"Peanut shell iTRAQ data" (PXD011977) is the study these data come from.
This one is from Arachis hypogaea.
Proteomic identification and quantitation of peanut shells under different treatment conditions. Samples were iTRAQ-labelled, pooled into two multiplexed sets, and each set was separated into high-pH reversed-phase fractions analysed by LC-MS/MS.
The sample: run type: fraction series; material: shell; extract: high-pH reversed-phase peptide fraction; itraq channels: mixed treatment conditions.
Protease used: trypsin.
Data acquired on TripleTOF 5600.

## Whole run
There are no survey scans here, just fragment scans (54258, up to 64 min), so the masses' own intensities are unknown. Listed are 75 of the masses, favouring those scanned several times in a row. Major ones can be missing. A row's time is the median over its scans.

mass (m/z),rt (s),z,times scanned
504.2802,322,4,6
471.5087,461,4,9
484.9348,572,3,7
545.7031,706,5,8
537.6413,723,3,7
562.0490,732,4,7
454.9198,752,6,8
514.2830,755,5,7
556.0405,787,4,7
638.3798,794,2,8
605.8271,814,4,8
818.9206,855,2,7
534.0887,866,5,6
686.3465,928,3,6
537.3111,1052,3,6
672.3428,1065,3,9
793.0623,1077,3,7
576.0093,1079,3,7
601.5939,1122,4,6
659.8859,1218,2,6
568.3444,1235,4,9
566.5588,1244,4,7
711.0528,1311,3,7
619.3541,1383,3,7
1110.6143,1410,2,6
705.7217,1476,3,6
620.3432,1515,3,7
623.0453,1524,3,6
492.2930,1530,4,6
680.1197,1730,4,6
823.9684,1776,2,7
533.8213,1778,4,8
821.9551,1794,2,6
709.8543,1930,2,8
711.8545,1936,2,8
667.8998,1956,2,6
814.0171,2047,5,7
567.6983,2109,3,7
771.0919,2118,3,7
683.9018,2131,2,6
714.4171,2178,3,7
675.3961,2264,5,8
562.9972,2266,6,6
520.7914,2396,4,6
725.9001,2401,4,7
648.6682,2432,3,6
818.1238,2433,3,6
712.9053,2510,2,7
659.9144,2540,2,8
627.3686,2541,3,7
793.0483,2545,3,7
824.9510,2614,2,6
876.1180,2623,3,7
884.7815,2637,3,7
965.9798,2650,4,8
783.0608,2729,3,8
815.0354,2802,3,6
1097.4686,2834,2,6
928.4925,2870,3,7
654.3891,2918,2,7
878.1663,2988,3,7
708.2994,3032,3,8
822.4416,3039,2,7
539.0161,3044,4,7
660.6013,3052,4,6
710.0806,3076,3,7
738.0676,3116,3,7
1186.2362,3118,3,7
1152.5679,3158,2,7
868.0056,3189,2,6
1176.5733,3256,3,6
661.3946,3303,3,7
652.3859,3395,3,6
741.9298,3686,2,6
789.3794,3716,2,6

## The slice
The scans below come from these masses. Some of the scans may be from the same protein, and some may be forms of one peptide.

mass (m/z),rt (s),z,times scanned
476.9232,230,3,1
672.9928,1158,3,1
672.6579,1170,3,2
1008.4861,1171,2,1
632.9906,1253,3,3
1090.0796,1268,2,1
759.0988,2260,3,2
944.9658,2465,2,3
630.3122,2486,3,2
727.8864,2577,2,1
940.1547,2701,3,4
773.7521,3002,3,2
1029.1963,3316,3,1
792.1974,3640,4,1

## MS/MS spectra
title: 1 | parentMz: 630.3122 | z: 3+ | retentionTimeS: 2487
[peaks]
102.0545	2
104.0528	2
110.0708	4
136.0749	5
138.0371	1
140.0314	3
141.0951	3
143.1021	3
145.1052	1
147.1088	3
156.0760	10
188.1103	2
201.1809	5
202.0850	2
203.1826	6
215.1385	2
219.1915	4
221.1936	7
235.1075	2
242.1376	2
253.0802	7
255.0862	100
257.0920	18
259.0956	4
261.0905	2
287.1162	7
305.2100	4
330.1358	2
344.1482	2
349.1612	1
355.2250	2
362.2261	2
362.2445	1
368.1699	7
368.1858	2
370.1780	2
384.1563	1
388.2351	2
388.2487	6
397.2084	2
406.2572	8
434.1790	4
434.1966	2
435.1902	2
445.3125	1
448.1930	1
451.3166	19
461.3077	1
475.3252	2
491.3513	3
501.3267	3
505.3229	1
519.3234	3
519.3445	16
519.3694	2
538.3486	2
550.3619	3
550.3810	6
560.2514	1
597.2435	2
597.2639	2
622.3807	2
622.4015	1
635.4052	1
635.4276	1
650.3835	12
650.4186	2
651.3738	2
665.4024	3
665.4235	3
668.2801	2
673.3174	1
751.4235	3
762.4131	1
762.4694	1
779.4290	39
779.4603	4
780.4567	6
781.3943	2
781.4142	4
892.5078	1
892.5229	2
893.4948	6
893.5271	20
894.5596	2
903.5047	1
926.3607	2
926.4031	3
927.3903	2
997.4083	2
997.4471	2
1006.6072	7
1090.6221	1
Fragment ions: Imm-E at 102.0545, Imm-M at 104.0528, Imm-H at 110.0708, Imm-Y at 136.0749, y1 at 156.0760, y2 at 287.1162, cleaved tag at 305.2100, b1 at 406.2572, y3 at 434.1790, y7 2+ at 435.1902, a2 at 491.3513, b2-H2O at 501.3267, b2 at 519.3445, y4 at 597.2435, a3 at 622.3807, b3 at 650.3835, y5 at 668.2801, b4 at 779.4290, b5 at 892.5078, y9 at 997.4083
Peptide: [+304.2054]-TLMEIAGSNAYFMH (prob. 99%)

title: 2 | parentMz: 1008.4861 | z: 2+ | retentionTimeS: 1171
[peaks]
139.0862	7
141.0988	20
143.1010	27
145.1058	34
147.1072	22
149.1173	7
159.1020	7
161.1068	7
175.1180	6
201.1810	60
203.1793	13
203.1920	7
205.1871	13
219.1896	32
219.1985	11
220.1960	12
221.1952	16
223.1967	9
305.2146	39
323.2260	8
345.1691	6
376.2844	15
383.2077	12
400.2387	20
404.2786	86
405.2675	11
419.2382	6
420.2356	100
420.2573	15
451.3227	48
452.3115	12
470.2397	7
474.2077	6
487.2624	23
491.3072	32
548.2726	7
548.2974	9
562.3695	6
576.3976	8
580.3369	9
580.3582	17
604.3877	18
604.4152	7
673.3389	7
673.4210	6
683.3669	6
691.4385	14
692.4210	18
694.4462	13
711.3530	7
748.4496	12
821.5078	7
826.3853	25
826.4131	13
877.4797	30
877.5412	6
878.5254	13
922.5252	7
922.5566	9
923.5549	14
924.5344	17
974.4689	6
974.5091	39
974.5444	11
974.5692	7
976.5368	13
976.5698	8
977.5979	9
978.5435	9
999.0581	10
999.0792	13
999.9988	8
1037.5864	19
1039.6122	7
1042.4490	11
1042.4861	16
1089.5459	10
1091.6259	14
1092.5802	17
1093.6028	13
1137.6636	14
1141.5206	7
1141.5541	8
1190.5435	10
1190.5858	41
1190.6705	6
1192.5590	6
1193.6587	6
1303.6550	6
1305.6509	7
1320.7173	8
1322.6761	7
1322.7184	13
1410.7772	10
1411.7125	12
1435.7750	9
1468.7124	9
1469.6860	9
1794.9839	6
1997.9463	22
Fragment ions: y1 at 175.1180, y4-NH3 at 383.2077, b1 at 420.2356, y5-NH3 at 470.2397, y5 at 487.2624, b2 at 548.2974, y6 at 673.3389, a3 at 683.3669, b3 at 711.3530, b4 at 826.3853, y9 at 974.5091, b6 at 1042.4490, y10 at 1089.5459, b7 at 1141.5206, y11 at 1190.5858
Peptide: [+304.2054]-N[+0.9840]QYDTDVTTWSPAGR (prob. 99%)

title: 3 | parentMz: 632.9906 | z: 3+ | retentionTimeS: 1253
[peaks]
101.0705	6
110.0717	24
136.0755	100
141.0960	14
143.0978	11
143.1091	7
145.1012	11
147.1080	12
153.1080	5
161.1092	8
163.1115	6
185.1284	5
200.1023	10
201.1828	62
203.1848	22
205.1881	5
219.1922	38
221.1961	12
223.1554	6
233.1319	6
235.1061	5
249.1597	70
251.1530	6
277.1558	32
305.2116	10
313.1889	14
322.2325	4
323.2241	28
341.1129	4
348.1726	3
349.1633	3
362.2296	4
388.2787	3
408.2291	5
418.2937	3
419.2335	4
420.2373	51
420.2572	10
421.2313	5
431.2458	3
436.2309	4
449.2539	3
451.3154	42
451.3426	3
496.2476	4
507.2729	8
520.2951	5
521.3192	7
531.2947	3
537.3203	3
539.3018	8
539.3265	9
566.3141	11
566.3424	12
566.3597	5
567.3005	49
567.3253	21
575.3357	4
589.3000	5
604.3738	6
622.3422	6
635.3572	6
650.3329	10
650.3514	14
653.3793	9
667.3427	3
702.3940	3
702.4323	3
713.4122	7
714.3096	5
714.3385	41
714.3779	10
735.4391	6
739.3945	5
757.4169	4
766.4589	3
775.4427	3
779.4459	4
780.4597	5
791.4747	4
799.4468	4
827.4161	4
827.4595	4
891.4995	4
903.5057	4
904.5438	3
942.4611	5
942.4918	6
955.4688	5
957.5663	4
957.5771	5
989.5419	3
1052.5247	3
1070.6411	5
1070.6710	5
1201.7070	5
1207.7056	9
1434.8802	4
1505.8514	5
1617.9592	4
Fragment ions: Imm-Q at 101.0705, cleaved tag at 305.2116, b1 at 420.2373, y1 at 451.3154, a2 at 539.3018, y2 at 566.3424, b2 at 567.3005, y3 at 713.4122, b3 at 714.3385, b4 at 827.4161, y6 at 942.4918, b5 at 955.4688, y7-H2O at 1052.5247
Peptide: [+304.2054]-DFM[+15.9949]IQGGDFDK[+304.2054] (prob. 99%)

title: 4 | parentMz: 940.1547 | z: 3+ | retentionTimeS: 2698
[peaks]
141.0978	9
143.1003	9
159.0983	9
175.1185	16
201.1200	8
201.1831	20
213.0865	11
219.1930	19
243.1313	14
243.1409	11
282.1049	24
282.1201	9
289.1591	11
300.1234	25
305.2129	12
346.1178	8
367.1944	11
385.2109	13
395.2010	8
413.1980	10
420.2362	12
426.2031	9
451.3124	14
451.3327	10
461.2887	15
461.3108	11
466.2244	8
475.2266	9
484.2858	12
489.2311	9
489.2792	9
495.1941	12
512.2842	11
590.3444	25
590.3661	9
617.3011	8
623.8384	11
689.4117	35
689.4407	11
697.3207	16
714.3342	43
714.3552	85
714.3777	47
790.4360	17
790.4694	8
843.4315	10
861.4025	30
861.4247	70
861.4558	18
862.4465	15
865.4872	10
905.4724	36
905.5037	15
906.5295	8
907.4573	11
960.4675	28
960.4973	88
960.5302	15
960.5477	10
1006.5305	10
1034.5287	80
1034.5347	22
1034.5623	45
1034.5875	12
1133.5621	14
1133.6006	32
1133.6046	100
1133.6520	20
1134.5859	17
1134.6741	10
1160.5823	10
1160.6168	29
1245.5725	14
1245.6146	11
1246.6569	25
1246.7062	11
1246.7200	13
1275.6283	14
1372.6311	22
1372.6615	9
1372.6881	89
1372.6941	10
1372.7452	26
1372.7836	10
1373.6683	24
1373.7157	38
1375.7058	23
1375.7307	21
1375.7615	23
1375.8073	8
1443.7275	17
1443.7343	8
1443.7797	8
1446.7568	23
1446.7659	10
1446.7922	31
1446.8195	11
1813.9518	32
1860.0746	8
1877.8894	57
Fragment ions: y1 at 175.1185, y2 at 289.1591, cleaved tag at 305.2129, internal-PQAE at 426.2031, b2 at 461.3108, b3 at 590.3444, y5 at 617.3011, b4 at 689.4117, y6-NH3 at 697.3207, y6 at 714.3552, b5 at 790.4694, y15 2+ at 843.4315, y7 at 861.4247, b6 at 905.5037, y8 at 960.4973, b7 at 1034.5287, b8 at 1133.6006, y10 at 1160.6168, b9 at 1246.7062, y11 at 1275.6283, y12 at 1372.6881, b10 at 1375.7307, y13 at 1443.7275, b11 at 1446.7659
Peptide: [+304.2054]-GVEVTDEVIEAPN[+0.9840]SIVFPQAENR (prob. 99%)

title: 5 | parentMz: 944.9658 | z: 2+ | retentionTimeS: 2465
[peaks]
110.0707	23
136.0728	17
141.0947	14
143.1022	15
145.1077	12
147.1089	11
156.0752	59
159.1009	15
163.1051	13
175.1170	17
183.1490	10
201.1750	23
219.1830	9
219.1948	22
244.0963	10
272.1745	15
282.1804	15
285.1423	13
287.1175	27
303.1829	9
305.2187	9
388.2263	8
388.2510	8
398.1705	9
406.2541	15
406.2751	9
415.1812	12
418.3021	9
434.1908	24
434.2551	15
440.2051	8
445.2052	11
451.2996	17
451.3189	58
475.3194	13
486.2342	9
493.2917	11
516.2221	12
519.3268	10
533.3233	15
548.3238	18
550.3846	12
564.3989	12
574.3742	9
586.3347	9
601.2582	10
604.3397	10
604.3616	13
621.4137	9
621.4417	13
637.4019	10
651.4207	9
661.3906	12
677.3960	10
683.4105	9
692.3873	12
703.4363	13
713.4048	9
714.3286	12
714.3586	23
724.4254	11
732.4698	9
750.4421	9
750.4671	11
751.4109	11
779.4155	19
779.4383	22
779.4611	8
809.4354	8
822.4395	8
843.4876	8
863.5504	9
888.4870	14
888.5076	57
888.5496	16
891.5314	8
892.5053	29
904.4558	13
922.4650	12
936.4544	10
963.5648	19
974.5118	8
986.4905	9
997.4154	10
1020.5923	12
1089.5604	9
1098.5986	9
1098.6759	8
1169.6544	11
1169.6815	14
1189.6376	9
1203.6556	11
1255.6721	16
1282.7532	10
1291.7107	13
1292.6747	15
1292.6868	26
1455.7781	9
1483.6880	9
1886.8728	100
Same neutral mass as scan 1, at another charge and at about the same time. Shared peaks include scan 1's b1, b4, b5, y1, y2 and y9.
Fragment ions: Imm-H at 110.0707, Imm-Y at 136.0728, y1 at 156.0752, y2 at 287.1175, b1 at 406.2541, y3 at 434.1908, b4 at 779.4383, b5 at 892.5053, parent-NH3 2+ at 936.4544, b6 at 963.5648, y9 at 997.4154, b9-H2O at 1203.6556, b10 at 1292.6868, y13 at 1483.6880
Peptide: [+304.2054]-TLMEIAGSNAYFMH (prob. 99%)

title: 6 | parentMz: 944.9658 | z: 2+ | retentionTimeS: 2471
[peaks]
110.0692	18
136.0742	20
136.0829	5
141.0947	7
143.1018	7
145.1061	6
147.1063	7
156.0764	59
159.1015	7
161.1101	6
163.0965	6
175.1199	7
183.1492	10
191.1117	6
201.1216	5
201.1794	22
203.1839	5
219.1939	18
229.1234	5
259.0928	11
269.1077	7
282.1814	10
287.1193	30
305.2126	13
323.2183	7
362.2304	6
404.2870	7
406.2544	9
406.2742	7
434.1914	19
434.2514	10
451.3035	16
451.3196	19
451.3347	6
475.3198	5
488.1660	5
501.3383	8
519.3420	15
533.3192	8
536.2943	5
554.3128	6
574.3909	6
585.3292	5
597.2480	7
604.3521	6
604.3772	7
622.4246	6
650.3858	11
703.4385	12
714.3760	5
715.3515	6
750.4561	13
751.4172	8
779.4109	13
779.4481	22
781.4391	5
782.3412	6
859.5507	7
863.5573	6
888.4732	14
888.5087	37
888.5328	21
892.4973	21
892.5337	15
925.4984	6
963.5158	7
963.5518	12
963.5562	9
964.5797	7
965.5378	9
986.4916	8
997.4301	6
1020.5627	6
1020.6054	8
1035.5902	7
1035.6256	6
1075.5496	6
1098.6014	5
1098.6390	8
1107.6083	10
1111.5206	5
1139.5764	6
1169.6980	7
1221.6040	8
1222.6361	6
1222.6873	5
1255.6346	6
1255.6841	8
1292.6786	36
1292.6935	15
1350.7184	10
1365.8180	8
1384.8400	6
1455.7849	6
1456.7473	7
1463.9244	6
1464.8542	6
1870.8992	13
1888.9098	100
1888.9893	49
The same precursor as scan 5 and at about the same time. Shared peaks include scan 5's b1, b5, b6, b10, y1, y2, y3 and y9.
Fragment ions: Imm-H at 110.0692, Imm-Y at 136.0742, y1 at 156.0764, y2-H2O at 269.1077, y2 at 287.1193, cleaved tag at 305.2126, b1 at 406.2544, y3 at 434.1914, b2-H2O at 501.3383, b2 at 519.3420, y4 at 597.2480, b3 at 650.3858, y6 at 782.3412, b5 at 892.4973, b6 at 963.5518, y9 at 997.4301, b7 at 1020.5627, b8 at 1107.6083, b10 at 1292.6786
Peptide: [+304.2054]-TLMEIAGSNAYFMH (prob. 99%)

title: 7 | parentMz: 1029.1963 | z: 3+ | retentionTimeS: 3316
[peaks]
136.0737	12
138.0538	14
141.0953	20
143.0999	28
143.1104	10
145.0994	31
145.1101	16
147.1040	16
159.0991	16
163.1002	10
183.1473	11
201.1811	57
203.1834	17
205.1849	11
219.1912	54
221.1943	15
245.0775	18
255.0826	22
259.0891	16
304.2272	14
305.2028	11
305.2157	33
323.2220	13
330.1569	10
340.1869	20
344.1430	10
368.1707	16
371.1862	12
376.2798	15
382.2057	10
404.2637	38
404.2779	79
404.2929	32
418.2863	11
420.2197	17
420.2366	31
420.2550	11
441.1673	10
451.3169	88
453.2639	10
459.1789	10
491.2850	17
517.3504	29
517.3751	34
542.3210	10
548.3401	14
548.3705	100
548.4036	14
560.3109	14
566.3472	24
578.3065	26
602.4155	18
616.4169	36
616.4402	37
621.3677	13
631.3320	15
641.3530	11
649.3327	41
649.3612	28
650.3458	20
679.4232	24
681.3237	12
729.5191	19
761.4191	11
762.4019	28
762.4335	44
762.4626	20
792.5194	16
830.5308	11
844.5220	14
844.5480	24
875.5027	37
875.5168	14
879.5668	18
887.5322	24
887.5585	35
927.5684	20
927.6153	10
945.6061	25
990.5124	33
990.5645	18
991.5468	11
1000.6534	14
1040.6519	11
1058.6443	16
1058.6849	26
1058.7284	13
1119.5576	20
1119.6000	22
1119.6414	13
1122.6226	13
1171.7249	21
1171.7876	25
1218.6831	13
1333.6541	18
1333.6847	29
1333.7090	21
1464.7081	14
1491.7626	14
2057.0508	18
Fragment ions: cleaved tag at 305.2157, b1 at 420.2366, y1 at 451.3169, b2 at 491.2850, y2-H2O at 548.3401, y2 at 566.3472, b3 at 578.3065, b4-H2O at 631.3320, y3 at 679.4232, b5 at 762.4335, y4 at 792.5194, b6 at 875.5168, y6-H2O at 990.5645, y6-NH3 at 991.5468, b8 at 1119.6000, y7 at 1122.6226, b10 at 1333.6847, b11 at 1464.7081, y10-NH3 at 1491.7626
Peptide: [+304.2054]-DASALLDEVDMLQEENESILDK[+304.2054] (prob. 99%)
Likely also present: [+304.2054]-VIVLDTLLPEIPK[+304.2054]/2 at m/z 1029.66, with y2 at 548.3705, b3 at 616.4402, b4 at 729.5191, b5 at 844.5480, y5 at 887.5585, b7 at 1058.6849

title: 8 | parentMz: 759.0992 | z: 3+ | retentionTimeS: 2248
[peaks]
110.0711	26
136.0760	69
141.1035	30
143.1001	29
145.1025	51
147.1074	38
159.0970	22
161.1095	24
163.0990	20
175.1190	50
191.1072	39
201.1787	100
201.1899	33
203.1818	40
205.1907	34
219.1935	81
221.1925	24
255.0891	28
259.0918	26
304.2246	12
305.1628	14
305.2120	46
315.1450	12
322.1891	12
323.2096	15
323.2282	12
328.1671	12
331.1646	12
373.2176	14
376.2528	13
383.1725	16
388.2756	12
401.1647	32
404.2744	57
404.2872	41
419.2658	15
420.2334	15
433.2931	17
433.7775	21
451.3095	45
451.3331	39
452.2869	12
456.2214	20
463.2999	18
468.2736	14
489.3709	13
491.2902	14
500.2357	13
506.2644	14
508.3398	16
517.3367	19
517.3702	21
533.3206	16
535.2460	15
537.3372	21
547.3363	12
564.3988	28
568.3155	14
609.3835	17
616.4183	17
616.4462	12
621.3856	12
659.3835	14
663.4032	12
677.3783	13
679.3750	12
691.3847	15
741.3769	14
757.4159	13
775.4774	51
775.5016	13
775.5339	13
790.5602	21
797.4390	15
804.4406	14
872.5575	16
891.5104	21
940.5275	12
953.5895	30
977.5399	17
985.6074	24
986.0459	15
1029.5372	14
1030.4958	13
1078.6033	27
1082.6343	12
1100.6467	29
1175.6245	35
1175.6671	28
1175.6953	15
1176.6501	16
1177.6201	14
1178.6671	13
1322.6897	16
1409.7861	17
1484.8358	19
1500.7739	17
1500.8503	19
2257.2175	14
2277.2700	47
Fragment ions: y1 at 175.1190, y2-NH3 at 305.1628, cleaved tag at 305.2120, y2 at 322.1891, b2 2+ at 433.7775, y5-NH3 at 659.3835, y6 at 775.4774, b3 at 953.5895, y8 at 977.5399, y9 at 1078.6033, b4-H2O at 1082.6343, b4 at 1100.6467, y10 at 1175.6245, y11 at 1322.6897
Peptide: [+304.2054]-K[+304.2054]ESFPTSDVLQIFR (prob. 90%)

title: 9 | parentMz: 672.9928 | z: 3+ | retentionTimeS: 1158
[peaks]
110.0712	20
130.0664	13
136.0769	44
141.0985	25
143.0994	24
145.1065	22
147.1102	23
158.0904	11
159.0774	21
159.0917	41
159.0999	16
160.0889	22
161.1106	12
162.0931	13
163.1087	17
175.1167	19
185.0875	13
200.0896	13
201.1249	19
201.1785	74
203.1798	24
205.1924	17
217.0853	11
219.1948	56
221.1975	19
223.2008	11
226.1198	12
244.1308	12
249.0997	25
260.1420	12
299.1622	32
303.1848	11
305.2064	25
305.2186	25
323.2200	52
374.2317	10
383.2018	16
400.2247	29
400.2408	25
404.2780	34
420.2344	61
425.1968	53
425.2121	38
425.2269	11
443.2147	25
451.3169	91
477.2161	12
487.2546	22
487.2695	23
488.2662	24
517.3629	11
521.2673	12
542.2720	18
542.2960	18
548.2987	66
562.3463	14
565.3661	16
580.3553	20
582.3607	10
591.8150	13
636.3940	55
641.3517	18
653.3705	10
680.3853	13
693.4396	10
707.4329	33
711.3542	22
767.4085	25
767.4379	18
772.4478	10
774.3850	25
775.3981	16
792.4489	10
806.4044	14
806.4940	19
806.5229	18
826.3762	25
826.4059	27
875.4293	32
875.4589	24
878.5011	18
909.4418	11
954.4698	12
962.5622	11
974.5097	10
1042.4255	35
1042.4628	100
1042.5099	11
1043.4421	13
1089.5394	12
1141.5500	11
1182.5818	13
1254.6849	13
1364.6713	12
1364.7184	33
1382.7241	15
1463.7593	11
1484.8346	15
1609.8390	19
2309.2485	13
Fragment ions: Imm-Y at 136.0769, y1-NH3 at 158.0904, Imm-W at 159.0917, y1 at 175.1167, y5 2+ at 244.1308, y4-NH3 at 383.2018, y4 at 400.2247, b1 at 420.2344, y5 at 487.2695, b2 at 548.2987, b3 at 711.3542, y7 at 774.3850, b4 at 826.3762, y8 at 875.4293, b5-H2O at 909.4418, y9 at 974.5097, b6 at 1042.4628, y10 at 1089.5394, b7 at 1141.5500
Peptide: [+304.2054]-N[+0.9840]QYDTDVTTWSPAGR at M+1 (prob. 65%)

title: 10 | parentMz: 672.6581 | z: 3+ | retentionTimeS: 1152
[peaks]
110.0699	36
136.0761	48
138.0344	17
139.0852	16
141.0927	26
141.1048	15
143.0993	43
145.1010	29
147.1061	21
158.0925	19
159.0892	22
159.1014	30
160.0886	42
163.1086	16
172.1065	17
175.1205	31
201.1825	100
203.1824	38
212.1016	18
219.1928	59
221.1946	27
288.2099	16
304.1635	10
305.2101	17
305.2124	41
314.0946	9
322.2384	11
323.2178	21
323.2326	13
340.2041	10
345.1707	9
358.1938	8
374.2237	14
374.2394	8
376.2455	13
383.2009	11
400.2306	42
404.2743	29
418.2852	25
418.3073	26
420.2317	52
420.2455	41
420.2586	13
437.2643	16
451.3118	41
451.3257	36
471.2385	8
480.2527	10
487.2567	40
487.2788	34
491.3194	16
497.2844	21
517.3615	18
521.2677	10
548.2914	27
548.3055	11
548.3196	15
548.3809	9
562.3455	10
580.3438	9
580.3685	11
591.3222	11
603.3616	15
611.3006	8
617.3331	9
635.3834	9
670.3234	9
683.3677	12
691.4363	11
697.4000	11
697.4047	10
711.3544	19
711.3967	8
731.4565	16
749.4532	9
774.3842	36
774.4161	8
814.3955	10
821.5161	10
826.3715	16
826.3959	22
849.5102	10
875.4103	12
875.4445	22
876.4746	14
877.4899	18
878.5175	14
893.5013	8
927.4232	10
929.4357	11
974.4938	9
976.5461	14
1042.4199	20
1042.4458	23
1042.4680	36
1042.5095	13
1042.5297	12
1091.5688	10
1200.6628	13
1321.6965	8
The same neutral mass as scan 2, in a different charge state and at about the same time. Shared peaks include scan 2's b1, b2, b3, b4, b6, y1, y5 and y9.
Fragment ions: Imm-Y at 136.0761, y1-NH3 at 158.0925, Imm-W at 159.0892, y1 at 175.1205, cleaved tag at 305.2124, y4-NH3 at 383.2009, y4 at 400.2306, b1 at 420.2455, y5 at 487.2567, b2 at 548.2914, a3 at 683.3677, b3 at 711.3544, y7 at 774.3842, b4 at 826.3959, y8 at 875.4445, b5 at 927.4232, y9 at 974.4938, b6 at 1042.4680
Peptide: [+304.2054]-N[+0.9840]QYDTDVTTWSPAGR (prob. 98%)

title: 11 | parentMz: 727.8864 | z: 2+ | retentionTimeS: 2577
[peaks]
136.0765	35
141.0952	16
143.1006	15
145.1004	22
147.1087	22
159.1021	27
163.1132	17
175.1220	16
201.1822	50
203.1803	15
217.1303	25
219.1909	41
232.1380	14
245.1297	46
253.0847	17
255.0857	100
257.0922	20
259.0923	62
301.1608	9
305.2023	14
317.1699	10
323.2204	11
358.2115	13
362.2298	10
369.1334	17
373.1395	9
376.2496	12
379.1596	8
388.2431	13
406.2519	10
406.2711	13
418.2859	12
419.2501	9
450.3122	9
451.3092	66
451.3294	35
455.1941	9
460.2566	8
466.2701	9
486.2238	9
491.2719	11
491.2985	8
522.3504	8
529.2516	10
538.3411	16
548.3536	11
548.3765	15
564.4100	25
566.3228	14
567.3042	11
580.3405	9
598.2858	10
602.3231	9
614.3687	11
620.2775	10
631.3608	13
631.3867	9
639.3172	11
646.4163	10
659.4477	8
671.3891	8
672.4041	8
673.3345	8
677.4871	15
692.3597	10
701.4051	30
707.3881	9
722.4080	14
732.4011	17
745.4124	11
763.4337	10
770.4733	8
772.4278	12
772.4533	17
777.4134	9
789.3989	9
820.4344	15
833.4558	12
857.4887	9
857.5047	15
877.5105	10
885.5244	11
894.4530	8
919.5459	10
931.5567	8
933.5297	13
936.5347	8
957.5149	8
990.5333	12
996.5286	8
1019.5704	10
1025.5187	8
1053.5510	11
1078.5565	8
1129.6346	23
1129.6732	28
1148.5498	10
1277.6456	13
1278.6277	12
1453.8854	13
Fragment ions: no assignments
Peptide: no confident match

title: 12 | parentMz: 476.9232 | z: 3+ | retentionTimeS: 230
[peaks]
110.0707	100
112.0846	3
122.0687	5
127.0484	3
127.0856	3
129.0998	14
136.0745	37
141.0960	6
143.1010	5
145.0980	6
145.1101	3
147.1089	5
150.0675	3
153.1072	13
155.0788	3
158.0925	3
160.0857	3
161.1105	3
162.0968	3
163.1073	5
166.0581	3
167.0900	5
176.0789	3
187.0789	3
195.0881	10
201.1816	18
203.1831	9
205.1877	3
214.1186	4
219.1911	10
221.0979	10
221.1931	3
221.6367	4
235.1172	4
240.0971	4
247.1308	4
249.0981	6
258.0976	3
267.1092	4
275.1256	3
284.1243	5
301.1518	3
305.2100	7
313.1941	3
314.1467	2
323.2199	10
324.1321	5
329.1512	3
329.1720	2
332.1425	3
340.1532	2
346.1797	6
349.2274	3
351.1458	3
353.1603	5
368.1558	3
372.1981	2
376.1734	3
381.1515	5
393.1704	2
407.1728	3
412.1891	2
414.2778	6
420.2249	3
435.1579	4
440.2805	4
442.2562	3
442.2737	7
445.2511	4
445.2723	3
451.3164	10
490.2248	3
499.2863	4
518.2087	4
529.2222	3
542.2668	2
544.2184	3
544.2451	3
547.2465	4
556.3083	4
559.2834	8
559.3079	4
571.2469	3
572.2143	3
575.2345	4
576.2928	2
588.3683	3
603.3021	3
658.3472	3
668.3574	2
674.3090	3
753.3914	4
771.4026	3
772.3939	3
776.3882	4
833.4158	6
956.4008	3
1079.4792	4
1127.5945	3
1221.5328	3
Fragment ions: Imm-H at 110.0707, Imm-R-NH3 at 112.0846, y1-NH3 at 158.0925, b1 2+ at 221.6367, cleaved tag at 305.2100, y4-NH3 at 329.1512, y4 at 346.1797, a1 at 414.2778, b1 at 442.2737, y5 at 445.2511, b2 at 499.2863, y6-NH3 at 542.2668, b3 at 556.3083, y6 at 559.2834, y7 at 658.3472, b5-H2O at 753.3914, b5 at 771.4026, y8 at 772.3939
Peptide: [+304.2054]-HGGTNVNVGGGR (prob. 99%)

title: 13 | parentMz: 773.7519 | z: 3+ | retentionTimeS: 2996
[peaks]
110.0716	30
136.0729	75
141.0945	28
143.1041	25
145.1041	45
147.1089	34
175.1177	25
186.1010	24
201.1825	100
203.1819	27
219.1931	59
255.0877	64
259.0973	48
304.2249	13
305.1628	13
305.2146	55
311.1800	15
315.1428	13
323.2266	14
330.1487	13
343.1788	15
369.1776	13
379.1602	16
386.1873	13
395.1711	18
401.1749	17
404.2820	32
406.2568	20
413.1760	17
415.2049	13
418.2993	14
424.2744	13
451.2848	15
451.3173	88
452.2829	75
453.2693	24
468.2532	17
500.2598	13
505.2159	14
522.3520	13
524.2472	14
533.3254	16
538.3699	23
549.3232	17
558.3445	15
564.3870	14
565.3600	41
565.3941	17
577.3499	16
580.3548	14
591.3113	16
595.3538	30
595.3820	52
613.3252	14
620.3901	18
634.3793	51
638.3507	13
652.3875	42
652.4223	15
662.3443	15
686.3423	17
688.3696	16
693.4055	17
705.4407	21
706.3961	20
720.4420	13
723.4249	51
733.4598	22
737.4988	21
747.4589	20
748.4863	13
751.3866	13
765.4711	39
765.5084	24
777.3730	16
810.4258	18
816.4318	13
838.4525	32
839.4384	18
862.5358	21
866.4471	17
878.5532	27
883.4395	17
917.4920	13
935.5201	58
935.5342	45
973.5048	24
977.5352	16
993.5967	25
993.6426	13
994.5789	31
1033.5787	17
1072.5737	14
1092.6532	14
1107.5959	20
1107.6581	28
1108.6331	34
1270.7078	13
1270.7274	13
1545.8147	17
Fragment ions: Imm-Y at 136.0729, y1 at 451.3173, b1 at 452.2829, y6 2+ at 468.2532, b2 at 565.3600, y3-H2O at 577.3499, y3 at 595.3820, b3-H2O at 634.3793, b3 at 652.3875, y4-NH3 at 706.3961, y4 at 723.4249, b4-H2O at 747.4589, b4 at 765.4711, y5 at 838.4525, b5 at 878.5532, y6-H2O at 917.4920, y6 at 935.5201, b6 at 993.5967, b8 at 1270.7078
Peptide: [+304.2054]-FLSLLDNYNPN[+0.9840]QGSK[+304.2054] (prob. 99%)

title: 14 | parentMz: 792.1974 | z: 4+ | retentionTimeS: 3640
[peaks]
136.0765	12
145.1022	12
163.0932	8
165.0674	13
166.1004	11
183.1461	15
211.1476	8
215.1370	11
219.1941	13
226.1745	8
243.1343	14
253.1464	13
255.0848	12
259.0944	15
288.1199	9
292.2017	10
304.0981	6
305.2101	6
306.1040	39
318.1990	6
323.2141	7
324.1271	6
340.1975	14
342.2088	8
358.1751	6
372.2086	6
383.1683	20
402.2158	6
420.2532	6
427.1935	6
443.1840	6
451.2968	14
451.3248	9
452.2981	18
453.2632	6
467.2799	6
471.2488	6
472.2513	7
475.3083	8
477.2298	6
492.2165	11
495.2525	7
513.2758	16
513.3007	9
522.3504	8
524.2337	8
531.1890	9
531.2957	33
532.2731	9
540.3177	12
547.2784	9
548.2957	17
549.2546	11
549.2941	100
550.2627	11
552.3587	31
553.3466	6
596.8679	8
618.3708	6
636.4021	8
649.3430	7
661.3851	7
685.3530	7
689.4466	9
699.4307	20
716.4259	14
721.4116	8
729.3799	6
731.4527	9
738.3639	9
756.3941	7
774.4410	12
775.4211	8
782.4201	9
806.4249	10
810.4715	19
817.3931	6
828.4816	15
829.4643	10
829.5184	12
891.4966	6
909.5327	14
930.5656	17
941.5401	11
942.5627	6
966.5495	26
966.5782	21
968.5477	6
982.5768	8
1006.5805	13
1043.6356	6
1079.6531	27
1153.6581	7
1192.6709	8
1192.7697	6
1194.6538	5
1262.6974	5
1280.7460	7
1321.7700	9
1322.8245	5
Fragment ions: Imm-Y at 136.0765, y1 at 451.3248, y2 at 552.3587, y3 at 699.4307, y11-H2O 2+ at 775.4211, b5 at 810.4715, y4 at 828.4816, b6 at 909.5327, b7 at 966.5495, b8 at 1079.6531, y8 at 1280.7460, b10 at 1321.7700
Peptide: [+304.2054]-FTISGVGILEIYEGTPLEIEFTK[+304.2054] at M+1 (prob. 90%)

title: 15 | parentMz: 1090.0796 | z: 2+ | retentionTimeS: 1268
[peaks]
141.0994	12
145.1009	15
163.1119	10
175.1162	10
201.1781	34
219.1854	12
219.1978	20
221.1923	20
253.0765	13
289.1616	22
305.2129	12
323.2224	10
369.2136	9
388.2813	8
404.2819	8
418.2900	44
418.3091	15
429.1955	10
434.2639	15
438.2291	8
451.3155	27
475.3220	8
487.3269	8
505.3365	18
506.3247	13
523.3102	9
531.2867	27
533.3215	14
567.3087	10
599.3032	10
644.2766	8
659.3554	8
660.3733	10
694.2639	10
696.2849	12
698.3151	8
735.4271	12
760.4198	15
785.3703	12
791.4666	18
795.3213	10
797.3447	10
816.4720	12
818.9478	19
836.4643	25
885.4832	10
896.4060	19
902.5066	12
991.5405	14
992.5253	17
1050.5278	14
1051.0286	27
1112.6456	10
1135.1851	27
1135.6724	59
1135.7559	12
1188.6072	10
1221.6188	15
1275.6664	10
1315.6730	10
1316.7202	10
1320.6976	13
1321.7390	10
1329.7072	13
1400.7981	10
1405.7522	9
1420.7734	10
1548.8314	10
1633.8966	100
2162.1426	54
Fragment ions: y1 at 175.1162, y2 at 289.1616, cleaved tag at 305.2129, b1 at 418.2900, b2-H2O at 487.3269, b2 at 505.3365, y6 at 659.3554, b4 at 735.4271, b6 at 992.5253, b8 at 1221.6188, y12 at 1315.6730, b9 at 1320.6976, b12 at 1633.8966
Peptide: [+304.2054]-LSTEEQTQVVTLAGENR (prob. 99%)

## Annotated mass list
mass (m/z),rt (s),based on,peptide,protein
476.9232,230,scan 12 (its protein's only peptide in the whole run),[+304.2054]-HGGTNVNVGGGR,BURP domain-containing protein (A0A444X6Z3) (rests on one peptide)
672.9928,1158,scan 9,[+304.2054]-N[+0.9840]QYDTDVTTWSPAGR at M+1 (uncertain),"ornithine carbamoyltransferase (A0A444YWV9), if the peptide is right"
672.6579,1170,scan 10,[+304.2054]-N[+0.9840]QYDTDVTTWSPAGR,ornithine carbamoyltransferase (A0A444YWV9)
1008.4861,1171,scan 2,[+304.2054]-N[+0.9840]QYDTDVTTWSPAGR,ornithine carbamoyltransferase (A0A444YWV9)
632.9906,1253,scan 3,[+304.2054]-DFM[+15.9949]IQGGDFDK[+304.2054],peptidylprolyl isomerase (A0A445BDL3)
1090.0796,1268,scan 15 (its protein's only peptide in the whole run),[+304.2054]-LSTEEQTQVVTLAGENR,Uncharacterized protein (A0A444YWU2) (rests on one peptide)
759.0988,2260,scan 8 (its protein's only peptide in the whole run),[+304.2054]-K[+304.2054]ESFPTSDVLQIFR,non-specific serine/threonine protein kinase (A0A445EK21) (rests on one peptide)
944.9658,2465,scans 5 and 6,[+304.2054]-TLMEIAGSNAYFMH,ornithine carbamoyltransferase (A0A444YWV9)
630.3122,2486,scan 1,[+304.2054]-TLMEIAGSNAYFMH,ornithine carbamoyltransferase (A0A444YWV9)
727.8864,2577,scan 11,not assigned,-
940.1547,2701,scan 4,[+304.2054]-GVEVTDEVIEAPN[+0.9840]SIVFPQAENR,ornithine carbamoyltransferase (A0A444YWV9)
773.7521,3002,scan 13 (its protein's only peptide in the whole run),[+304.2054]-FLSLLDNYNPN[+0.9840]QGSK[+304.2054],EndoU domain-containing protein (A0A445ESH5) (rests on one peptide)
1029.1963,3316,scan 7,[+304.2054]-DASALLDEVDMLQEENESILDK[+304.2054],peptidylprolyl isomerase (A0A445BDL3)
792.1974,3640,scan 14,[+304.2054]-FTISGVGILEIYEGTPLEIEFTK[+304.2054] at M+1,Uncharacterized protein (A0A444YYD4)

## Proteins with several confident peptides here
- Scans 1, 2, 4, 5, 6 and 10: 3 peptides of ornithine carbamoyltransferase (Ahy_B06g086135, A0A444YWV9). These scans cover residues 382-395, 402-424 and 439-453 of its 714 residues. Scan 9 may belong here too.
- Scans 3 and 7: 2 peptides of peptidylprolyl isomerase (Ahy_A09g041695, A0A445BDL3). These scans cover residues 211-232 and 615-625 of its 967 residues.